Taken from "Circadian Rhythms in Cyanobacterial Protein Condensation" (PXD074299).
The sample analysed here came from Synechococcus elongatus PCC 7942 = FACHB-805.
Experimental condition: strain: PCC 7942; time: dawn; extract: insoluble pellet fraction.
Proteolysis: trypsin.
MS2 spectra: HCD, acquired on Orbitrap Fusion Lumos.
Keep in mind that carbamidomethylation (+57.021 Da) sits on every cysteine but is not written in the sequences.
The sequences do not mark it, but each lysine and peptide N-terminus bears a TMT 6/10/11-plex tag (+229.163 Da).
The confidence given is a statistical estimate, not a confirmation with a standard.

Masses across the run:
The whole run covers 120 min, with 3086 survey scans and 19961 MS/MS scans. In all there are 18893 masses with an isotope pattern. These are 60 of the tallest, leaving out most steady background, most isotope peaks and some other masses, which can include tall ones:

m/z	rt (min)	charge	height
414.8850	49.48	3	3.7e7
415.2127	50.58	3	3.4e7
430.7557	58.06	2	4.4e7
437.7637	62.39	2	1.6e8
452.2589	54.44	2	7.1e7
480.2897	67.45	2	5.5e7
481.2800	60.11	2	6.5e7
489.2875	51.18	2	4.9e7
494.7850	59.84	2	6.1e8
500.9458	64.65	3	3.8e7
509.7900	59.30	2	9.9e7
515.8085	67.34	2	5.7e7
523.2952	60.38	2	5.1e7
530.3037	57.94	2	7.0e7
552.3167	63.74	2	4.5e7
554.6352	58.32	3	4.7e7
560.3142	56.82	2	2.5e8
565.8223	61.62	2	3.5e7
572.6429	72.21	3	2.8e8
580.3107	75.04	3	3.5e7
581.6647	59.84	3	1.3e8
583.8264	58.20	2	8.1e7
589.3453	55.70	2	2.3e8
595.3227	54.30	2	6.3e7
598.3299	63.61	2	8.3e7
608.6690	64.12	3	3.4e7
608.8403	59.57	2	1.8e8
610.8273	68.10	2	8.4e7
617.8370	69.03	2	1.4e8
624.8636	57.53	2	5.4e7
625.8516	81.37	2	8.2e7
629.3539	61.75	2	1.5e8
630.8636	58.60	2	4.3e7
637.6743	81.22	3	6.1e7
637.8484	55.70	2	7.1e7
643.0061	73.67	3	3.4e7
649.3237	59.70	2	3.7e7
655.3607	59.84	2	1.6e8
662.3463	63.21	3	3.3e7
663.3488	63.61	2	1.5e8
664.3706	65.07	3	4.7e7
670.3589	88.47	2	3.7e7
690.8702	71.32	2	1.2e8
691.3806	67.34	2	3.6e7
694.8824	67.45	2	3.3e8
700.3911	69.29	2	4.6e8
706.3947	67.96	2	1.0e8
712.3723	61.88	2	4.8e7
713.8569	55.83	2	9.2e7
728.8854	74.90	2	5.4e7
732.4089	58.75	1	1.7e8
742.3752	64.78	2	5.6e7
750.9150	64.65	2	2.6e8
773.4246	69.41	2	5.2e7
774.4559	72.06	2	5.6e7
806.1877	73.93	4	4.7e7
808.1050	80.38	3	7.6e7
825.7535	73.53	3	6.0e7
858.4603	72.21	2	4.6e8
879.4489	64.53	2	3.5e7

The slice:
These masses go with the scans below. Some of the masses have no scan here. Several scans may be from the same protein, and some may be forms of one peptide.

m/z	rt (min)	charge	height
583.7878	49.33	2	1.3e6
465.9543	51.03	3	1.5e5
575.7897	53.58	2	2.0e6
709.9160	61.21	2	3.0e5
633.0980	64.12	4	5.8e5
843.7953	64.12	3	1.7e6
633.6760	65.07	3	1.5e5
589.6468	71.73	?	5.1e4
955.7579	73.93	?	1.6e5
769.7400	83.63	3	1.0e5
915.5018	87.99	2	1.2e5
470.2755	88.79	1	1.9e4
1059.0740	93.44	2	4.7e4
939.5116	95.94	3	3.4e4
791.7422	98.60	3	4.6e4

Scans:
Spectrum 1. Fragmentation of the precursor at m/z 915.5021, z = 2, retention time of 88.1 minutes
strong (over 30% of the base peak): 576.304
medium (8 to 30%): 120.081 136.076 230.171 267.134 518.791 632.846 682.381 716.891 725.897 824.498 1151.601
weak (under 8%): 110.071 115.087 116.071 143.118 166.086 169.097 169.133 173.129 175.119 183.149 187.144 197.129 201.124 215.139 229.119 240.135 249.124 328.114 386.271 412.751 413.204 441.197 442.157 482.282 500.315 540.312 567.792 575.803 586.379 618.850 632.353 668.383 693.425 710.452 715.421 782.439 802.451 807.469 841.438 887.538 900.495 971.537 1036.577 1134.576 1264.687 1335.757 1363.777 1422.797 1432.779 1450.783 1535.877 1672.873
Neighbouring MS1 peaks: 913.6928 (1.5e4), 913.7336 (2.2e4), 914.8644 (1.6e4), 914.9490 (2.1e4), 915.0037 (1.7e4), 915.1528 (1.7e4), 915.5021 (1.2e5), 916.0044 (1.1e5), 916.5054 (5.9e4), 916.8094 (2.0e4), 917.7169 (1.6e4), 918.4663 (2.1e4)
Call: RNPLNPDDIVSLTF [99%]
Protein: chorismate mutase (Synpcc7942_1915, Q31LX4)
Peaks accounted for:
  166.086 y1
  267.134 y2
  386.271 b1
  500.315 b2
  710.452 b4
  824.498 b5
  1036.577 b7
  518.791 b7 2+
  1151.601 b8
  576.304 b8 2+
  1264.687 b9
  632.846 b9 2+
  682.381 b10 2+
  1450.783 b11
  725.897 b11 2+
  782.439 b12 2+
  249.124 y2-H2O
  693.425 b4-NH3
  807.469 b5-NH3
  1134.576 b8-NH3
  567.792 b8-NH3 2+
  1432.779 b11-H2O
  716.891 b11-H2O 2+
  1422.797 a11
  173.129 SL-CO internal
  187.144 LT-CO internal
  197.129 LT-H2O internal
  201.124 SL internal
  215.139 LT internal
  229.119 DI internal
  328.114 PDD internal
  441.197 PDDI internal
  442.157 NPDD internal
  120.081 immonium F
  230.171 cleaved tag

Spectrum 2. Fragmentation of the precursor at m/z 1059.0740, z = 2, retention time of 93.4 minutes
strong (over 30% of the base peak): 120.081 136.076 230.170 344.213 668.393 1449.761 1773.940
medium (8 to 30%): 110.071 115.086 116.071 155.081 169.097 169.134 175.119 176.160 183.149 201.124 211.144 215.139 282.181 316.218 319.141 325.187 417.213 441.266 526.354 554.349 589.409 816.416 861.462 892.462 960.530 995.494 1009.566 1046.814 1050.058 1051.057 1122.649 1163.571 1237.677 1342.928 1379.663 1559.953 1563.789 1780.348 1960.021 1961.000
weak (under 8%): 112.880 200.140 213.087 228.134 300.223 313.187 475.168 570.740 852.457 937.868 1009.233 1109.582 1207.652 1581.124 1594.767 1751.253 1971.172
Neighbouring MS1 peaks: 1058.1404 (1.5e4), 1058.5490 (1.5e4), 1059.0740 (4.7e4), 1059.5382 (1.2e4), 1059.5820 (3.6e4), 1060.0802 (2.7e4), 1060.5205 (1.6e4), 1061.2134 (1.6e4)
Call: NPLNPDDIVSLTFSVTR [99%]
Protein: chorismate mutase (Synpcc7942_1915, Q31LX4)
Peaks accounted for:
  175.119 y1
  1009.566 y9
  1122.649 y10
  1237.677 y11
  1449.761 y13
  1563.789 y14
  1773.940 y16
  344.213 b1
  441.266 b2
  554.349 b3
  668.393 b4
  995.494 b7
  1207.652 b9
  316.218 a1
  526.354 a3
  183.149 PL-CO internal
  200.140 LN-CO internal
  201.124 SL internal
  211.144 PL internal
  213.087 PD internal
  215.139 LT internal
  228.134 LN internal
  325.187 PLN internal
  120.081 immonium F
  230.170 cleaved tag

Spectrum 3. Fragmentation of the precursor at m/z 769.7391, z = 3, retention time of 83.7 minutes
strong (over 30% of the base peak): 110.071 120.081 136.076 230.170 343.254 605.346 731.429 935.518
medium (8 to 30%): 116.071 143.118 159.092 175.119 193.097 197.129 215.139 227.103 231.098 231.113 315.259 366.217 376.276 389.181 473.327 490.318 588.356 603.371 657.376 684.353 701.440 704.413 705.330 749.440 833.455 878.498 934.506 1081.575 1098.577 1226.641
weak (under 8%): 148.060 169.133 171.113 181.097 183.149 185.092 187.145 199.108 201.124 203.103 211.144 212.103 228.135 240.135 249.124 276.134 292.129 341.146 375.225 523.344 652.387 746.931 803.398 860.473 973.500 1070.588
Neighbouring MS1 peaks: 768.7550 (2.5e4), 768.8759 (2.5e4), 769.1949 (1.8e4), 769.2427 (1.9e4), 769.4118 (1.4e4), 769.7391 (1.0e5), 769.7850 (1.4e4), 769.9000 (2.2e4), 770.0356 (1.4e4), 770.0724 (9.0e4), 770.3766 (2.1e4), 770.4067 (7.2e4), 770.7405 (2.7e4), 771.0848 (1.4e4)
Call: IPYQFGYQFTEVDNK [99%]
Protein: Uncharacterized protein (Synpcc7942_0757, Q31Q80)
Peaks accounted for:
  376.276 y1
  490.318 y2
  605.346 y3
  704.413 y4
  833.455 y5
  934.506 y6
  1081.575 y7
  343.254 b1
  603.371 b3
  731.429 b4
  878.498 b5
  935.518 b6
  1098.577 b7
  1226.641 b8
  315.259 a1
  1070.588 a7
  203.103 TE-CO internal
  231.098 TE internal
  231.113 FT-H2O internal
  249.124 FT internal
  276.134 QF internal
  292.129 YQ internal
  389.181 PYQ internal
  120.081 immonium F
  136.076 immonium Y
  230.170 cleaved tag

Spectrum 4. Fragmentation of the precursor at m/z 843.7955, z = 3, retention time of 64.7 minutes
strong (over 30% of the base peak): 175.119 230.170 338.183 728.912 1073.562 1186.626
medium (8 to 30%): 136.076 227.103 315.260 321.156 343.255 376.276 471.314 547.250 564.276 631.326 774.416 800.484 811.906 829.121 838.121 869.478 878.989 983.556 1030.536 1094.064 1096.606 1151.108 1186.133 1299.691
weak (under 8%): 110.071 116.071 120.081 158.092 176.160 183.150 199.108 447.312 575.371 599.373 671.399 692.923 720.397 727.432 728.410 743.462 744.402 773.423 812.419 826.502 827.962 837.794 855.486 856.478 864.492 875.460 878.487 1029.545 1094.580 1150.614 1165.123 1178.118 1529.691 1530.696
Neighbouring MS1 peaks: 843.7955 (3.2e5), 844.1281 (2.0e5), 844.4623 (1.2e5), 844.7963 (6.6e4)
Call: LQQQQEKDPTTPLPEYR [99%]
Protein: Phosphoenolpyruvate carboxylase (ppc, P06516)
Peaks accounted for:
  175.119 y1
  338.183 y2
  564.276 y4
  774.416 y6
  875.460 y7
  1073.562 y9
  773.423 y11 2+
  1094.064 y16 2+
  343.255 b1
  471.314 b2
  599.373 b3
  727.432 b4
  855.486 b5
  671.399 b7 2+
  728.912 b8 2+
  827.962 b10 2+
  878.487 b11 2+
  983.556 b13 2+
  1096.606 b15 2+
  158.092 y1-NH3
  321.156 y2-NH3
  547.250 y4-NH3
  720.397 b8-NH3 2+
  869.478 b11-H2O 2+
  315.260 a1
  837.794 prec-H2O 3+
  838.121 prec-NH3 3+
  199.108 PT internal
  227.103 PE internal
  136.076 immonium Y
  230.170 cleaved tag
  878.989 b11 2+ iso1
  1094.580 y16 2+ iso1

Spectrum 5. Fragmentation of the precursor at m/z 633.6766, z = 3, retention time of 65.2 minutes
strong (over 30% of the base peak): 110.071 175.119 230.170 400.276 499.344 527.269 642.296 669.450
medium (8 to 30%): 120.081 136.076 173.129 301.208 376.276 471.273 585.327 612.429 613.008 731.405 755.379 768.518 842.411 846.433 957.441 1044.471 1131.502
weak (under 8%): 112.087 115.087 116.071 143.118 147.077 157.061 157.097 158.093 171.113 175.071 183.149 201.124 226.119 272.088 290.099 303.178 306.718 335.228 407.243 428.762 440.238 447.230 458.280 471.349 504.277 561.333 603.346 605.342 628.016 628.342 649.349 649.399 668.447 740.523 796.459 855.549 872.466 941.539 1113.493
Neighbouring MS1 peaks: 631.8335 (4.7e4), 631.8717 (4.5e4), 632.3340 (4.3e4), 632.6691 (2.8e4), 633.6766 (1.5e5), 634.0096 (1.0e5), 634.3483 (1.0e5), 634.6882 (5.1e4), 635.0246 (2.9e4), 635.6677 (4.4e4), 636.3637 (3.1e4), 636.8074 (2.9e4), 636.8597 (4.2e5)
Call: AVVLGVSSDSIDSHQR [99%]
Protein: thioredoxin-dependent peroxiredoxin (Synpcc7942_1942, Q31LU7)
Peaks accounted for:
  175.119 y1
  303.178 y2
  440.238 y3
  527.269 y4
  642.296 y5
  755.379 y6
  842.411 y7
  957.441 y8
  1044.471 y9
  1131.502 y10
  301.208 b1
  400.276 b2
  499.344 b3
  612.429 b4
  669.450 b5
  768.518 b6
  855.549 b7
  158.093 y1-NH3
  1113.493 y10-H2O
  471.349 a3
  740.523 a6
  143.118 LG-CO internal
  147.077 SS-CO internal
  157.061 SS-H2O internal
  157.097 GV internal
  171.113 LG internal
  173.129 SI-CO internal
  175.071 SS internal
  201.124 SI internal
  272.088 SSD-H2O internal
  290.099 SSD internal
  110.071 immonium H
  112.087 immonium R-NH3
  230.170 cleaved tag

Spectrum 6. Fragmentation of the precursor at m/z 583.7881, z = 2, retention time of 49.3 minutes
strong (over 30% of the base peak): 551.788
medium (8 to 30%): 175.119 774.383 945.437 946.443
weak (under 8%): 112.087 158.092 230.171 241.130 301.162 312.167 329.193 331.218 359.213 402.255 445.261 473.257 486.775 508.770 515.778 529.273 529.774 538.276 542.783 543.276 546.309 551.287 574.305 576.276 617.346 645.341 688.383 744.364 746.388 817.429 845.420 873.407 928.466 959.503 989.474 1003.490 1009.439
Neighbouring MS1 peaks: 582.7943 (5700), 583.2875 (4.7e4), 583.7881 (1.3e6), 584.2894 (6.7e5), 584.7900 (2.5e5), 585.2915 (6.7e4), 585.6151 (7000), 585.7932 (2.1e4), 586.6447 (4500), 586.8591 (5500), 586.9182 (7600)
Call: ENTAEAM[+15.9949]R [99%]
Protein: chorismate mutase (Synpcc7942_1915, Q31LX4)
Peaks accounted for:
  175.119 y1
  359.213 b1
  473.257 b2
  574.305 b3
  645.341 b4
  774.383 b5
  845.420 b6
  158.092 y1-NH3
  329.193 y3-CH4SO
  529.273 y5-CH4SO
  744.364 y7-CH4SO
  928.466 b7-CH4SO
  331.218 a1
  445.261 a2
  546.309 a3
  617.346 a4
  746.388 a5
  817.429 a6
  551.788 prec-CH4SO 2+
  112.087 immonium R-NH3
  230.171 cleaved tag

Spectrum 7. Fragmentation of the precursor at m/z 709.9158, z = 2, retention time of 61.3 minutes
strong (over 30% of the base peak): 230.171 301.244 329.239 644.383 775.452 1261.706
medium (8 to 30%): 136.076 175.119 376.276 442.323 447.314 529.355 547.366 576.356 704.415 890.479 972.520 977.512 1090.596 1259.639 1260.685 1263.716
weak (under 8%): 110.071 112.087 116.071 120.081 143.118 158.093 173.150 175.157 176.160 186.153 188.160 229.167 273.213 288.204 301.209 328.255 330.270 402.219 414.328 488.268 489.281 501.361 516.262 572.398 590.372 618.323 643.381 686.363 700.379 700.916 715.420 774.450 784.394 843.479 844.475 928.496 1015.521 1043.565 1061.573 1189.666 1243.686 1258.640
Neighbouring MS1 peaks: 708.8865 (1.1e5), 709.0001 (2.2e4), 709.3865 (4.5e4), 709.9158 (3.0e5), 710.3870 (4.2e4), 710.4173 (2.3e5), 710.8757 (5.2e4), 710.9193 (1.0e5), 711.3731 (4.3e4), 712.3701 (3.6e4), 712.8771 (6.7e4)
Call: VLSN[+0.9840]AQEAK [99%]
Protein: Glutamine--fructose-6-phosphate aminotransferase [isomerizing] (glmS, Q31QV3)
Peaks accounted for:
  376.276 y1
  447.314 y2
  576.356 y3
  704.415 y4
  775.452 y5
  890.479 y6
  977.512 y7
  1090.596 y8
  329.239 b1
  442.323 b2
  529.355 b3
  644.383 b4
  715.420 b5
  843.479 b6
  972.520 b7
  1043.565 b8
  301.244 a1
  414.328 a2
  501.361 a3
  700.916 prec-H2O 2+
  230.171 cleaved tag

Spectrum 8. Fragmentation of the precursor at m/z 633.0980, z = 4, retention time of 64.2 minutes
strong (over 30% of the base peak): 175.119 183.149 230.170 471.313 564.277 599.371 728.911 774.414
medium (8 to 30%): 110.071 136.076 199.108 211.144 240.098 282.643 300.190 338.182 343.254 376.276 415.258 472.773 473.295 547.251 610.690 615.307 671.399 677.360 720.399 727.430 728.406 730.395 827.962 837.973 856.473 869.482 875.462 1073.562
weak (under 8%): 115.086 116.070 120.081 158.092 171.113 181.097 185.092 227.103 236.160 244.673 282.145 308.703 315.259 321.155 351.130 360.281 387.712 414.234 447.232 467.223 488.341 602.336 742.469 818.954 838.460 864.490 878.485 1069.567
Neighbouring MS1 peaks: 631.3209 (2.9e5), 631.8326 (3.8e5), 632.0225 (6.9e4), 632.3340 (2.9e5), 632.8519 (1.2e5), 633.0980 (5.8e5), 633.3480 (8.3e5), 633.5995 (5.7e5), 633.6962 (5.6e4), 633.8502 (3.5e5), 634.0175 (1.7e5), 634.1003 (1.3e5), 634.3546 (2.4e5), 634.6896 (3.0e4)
Same neutral mass as scan 4, at another charge. Recurring here: that scan's b10 2+, b11 2+, y1, y2, y4, y6, y7 and y9.
Call: LQQQQEKDPTTPLPEYR [99%]
Protein: Phosphoenolpyruvate carboxylase (ppc, P06516)
Peaks accounted for:
  175.119 y1
  338.182 y2
  467.223 y3
  564.277 y4
  282.643 y4 2+
  677.360 y5
  774.414 y6
  387.712 y6 2+
  875.462 y7
  1073.562 y9
  343.254 b1
  471.313 b2
  599.371 b3
  727.430 b4
  671.399 b7 2+
  728.911 b8 2+
  827.962 b10 2+
  878.485 b11 2+
  158.092 y1-NH3
  321.155 y2-NH3
  547.251 y4-NH3
  838.460 b5-NH3
  720.399 b8-NH3 2+
  818.954 b10-H2O 2+
  869.482 b11-H2O 2+
  315.259 a1
  171.113 PT-CO internal
  181.097 PT-H2O internal
  183.149 PL-CO internal
  199.108 PT internal
  211.144 PL internal
  227.103 PE internal
  473.295 KD internal
  602.336 EKD internal
  730.395 QEKD internal
  136.076 immonium Y
  230.170 cleaved tag

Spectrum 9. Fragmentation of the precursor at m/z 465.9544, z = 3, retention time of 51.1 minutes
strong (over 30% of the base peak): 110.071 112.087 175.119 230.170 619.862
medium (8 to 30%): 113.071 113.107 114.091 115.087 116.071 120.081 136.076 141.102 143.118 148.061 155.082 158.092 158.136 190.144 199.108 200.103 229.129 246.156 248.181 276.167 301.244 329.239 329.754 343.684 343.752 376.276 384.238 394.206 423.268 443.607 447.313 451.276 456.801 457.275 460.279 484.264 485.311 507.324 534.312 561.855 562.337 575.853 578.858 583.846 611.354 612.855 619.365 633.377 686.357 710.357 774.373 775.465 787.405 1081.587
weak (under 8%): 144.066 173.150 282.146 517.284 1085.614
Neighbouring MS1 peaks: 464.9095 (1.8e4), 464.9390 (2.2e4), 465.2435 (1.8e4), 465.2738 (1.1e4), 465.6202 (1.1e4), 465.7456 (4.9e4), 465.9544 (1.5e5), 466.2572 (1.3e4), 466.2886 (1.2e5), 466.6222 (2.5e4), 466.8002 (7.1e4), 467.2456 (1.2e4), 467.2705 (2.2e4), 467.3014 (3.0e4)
Call: VKPETHAR [99%]
Protein: thioredoxin-dependent peroxiredoxin (Synpcc7942_1806, Q31M83)
Peaks accounted for:
  175.119 y1
  246.156 y2
  484.264 y4
  710.357 y6
  534.312 y7 2+
  329.239 b1
  343.752 b2 2+
  456.801 b4 2+
  507.324 b5 2+
  575.853 b6 2+
  158.092 y1-NH3
  229.129 y2-NH3
  301.244 a1
  460.279 prec-NH3 3+
  110.071 immonium H
  112.087 immonium R-NH3
  230.170 cleaved tag

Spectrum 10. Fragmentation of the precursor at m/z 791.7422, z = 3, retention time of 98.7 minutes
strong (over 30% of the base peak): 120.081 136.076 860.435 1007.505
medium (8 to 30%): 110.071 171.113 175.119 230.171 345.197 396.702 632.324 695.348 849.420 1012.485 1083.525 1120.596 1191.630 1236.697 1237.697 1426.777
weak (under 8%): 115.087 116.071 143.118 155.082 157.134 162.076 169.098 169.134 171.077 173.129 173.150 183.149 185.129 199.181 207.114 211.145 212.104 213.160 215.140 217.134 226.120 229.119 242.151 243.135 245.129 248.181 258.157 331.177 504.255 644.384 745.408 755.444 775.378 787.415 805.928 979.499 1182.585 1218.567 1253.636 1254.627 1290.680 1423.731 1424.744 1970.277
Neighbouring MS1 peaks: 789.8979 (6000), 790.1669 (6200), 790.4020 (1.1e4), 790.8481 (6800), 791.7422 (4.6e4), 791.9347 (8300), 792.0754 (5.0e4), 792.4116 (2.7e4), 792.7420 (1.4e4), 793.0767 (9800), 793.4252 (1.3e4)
Call: WTDLDFLAVAYGPGGFTGTR [99%]
Protein: Gcp-like domain-containing protein (Synpcc7942_1459, Q31N80)
Peaks accounted for:
  175.119 y1
  695.348 y7
  396.702 y8 2+
  849.420 y9
  1012.485 y10
  1083.525 y11
  1182.585 y12
  1253.636 y13
  979.499 y19 2+
  632.324 b3
  745.408 b4
  860.435 b5
  1007.505 b6
  1120.596 b7
  1191.630 b8
  1290.680 b9
  258.157 y2-H2O
  775.378 y8-NH3
  143.118 AV-CO internal
  155.082 GP internal
  157.134 LA-CO internal
  171.113 AV internal
  185.129 LA internal
  212.104 GPG internal
  229.119 DL internal
  242.151 AVA internal
  120.081 immonium F
  136.076 immonium Y
  230.171 cleaved tag
  1254.627 y13 iso1

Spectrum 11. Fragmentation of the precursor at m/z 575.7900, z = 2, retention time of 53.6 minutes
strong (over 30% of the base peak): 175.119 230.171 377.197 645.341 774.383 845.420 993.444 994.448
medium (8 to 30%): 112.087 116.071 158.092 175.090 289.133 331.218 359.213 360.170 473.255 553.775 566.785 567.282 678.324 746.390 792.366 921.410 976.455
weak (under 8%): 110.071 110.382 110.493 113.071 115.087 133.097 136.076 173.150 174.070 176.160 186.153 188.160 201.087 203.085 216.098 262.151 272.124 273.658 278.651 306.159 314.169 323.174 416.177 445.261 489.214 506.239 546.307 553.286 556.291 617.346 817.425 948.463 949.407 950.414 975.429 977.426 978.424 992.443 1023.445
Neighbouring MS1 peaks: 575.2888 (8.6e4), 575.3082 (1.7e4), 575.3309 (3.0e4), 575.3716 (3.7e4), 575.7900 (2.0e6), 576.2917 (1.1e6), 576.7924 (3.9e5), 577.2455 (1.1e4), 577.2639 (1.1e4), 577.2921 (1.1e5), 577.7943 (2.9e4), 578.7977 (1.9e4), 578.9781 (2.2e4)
Relative to scan 6, this peptide measures about 16.00 Da lighter. Recurring here: scan 6's b1, b2, b4, b5, b6 and y1.
Call: ENTAEAMR [99%]
Protein: chorismate mutase (Synpcc7942_1915, Q31LX4)
Peaks accounted for:
  175.119 y1
  306.159 y2
  377.197 y3
  506.239 y4
  678.324 y6
  792.366 y7
  359.213 b1
  473.255 b2
  645.341 b4
  774.383 b5
  845.420 b6
  976.455 b7
  158.092 y1-NH3
  360.170 y3-NH3
  489.214 y4-NH3
  556.291 b3-H2O
  331.218 a1
  445.261 a2
  546.307 a3
  617.346 a4
  746.390 a5
  817.425 a6
  948.463 a7
  566.785 prec-H2O 2+
  567.282 prec-NH3 2+
  175.090 AM-CO internal
  201.087 AE internal
  203.085 AM internal
  216.098 NT internal
  272.124 AEA internal
  416.177 NTAE internal
  112.087 immonium R-NH3
  230.171 cleaved tag

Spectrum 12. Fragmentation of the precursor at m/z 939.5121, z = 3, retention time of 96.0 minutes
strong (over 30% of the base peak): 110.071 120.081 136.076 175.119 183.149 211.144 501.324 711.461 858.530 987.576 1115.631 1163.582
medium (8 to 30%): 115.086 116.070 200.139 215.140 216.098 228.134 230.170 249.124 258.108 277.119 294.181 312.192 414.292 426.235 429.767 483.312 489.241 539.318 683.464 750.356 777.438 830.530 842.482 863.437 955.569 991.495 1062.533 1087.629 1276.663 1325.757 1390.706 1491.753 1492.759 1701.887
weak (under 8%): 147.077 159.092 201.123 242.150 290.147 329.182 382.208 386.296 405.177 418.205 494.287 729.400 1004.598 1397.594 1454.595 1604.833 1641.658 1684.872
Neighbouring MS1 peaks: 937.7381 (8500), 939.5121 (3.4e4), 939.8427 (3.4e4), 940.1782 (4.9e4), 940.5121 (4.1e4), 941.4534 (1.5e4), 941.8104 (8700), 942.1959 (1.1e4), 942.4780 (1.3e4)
Call: LASPLFEQPLTNLTAQINFAQDR [99%]
Protein: Translocation and assembly module TamB C-terminal domain-containing protein (Synpcc7942_1788, Q31MA1)
Peaks accounted for:
  175.119 y1
  290.147 y2
  418.205 y3
  489.241 y4
  750.356 y6
  863.437 y7
  991.495 y8
  1062.533 y9
  1163.582 y10
  1276.663 y11
  1390.706 y12
  1491.753 y13
  1604.833 y14
  1701.887 y15
  414.292 b2
  501.324 b3
  711.461 b5
  858.530 b6
  987.576 b7
  1115.631 b8
  1325.757 b10
  1684.872 y15-NH3
  483.312 b3-H2O
  386.296 a2
  683.464 a5
  830.530 a6
  1087.629 a8
  183.149 PL-CO internal
  200.139 NL-CO internal
  211.144 PL internal
  215.140 LT internal
  216.098 TN internal
  228.134 NL internal
  242.150 QI internal
  249.124 FE-CO internal
  258.108 EQ internal
  277.119 FE internal
  294.181 PLT-H2O internal
  312.192 PLT internal
  329.182 LTN internal
  405.177 FEQ internal
  426.235 PLTN internal
  539.318 PLTNL internal
  120.081 immonium F
  230.170 cleaved tag
  1492.759 y13 iso1

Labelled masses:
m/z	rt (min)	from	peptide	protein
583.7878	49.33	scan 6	ENTAEAM[+15.9949]R	chorismate mutase (Q31LX4)
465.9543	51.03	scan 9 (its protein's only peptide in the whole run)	VKPETHAR	thioredoxin-dependent peroxiredoxin (Q31M83) (rests on one peptide)
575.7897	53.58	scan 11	ENTAEAMR	chorismate mutase (Q31LX4)
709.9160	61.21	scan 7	VLSN[+0.9840]AQEAK	glmS
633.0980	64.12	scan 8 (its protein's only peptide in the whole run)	LQQQQEKDPTTPLPEYR	ppc (rests on one peptide)
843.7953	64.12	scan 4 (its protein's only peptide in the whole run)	LQQQQEKDPTTPLPEYR	ppc (rests on one peptide)
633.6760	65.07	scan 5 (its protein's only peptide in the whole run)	AVVLGVSSDSIDSHQR	thioredoxin-dependent peroxiredoxin (Q31LU7) (rests on one peptide)
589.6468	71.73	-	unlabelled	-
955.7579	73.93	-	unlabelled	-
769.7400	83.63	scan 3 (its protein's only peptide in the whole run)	IPYQFGYQFTEVDNK	Uncharacterized protein (Q31Q80) (rests on one peptide)
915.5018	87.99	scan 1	RNPLNPDDIVSLTF	chorismate mutase (Q31LX4)
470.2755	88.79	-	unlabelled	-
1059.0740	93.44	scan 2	NPLNPDDIVSLTFSVTR	chorismate mutase (Q31LX4)
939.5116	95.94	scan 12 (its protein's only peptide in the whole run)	LASPLFEQPLTNLTAQINFAQDR	Translocation and assembly module TamB C-terminal domain-containing protein (Q31MA1) (rests on one peptide)
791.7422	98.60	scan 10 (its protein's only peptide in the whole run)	WTDLDFLAVAYGPGGFTGTR	Gcp-like domain-containing protein (Q31N80) (rests on one peptide)

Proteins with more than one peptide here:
- Scans 1, 2, 6 and 11: 3 peptides of chorismate mutase (Synpcc7942_1915, Q31LX4). These scans cover residues 16-23 and 36-53 of its 130 residues.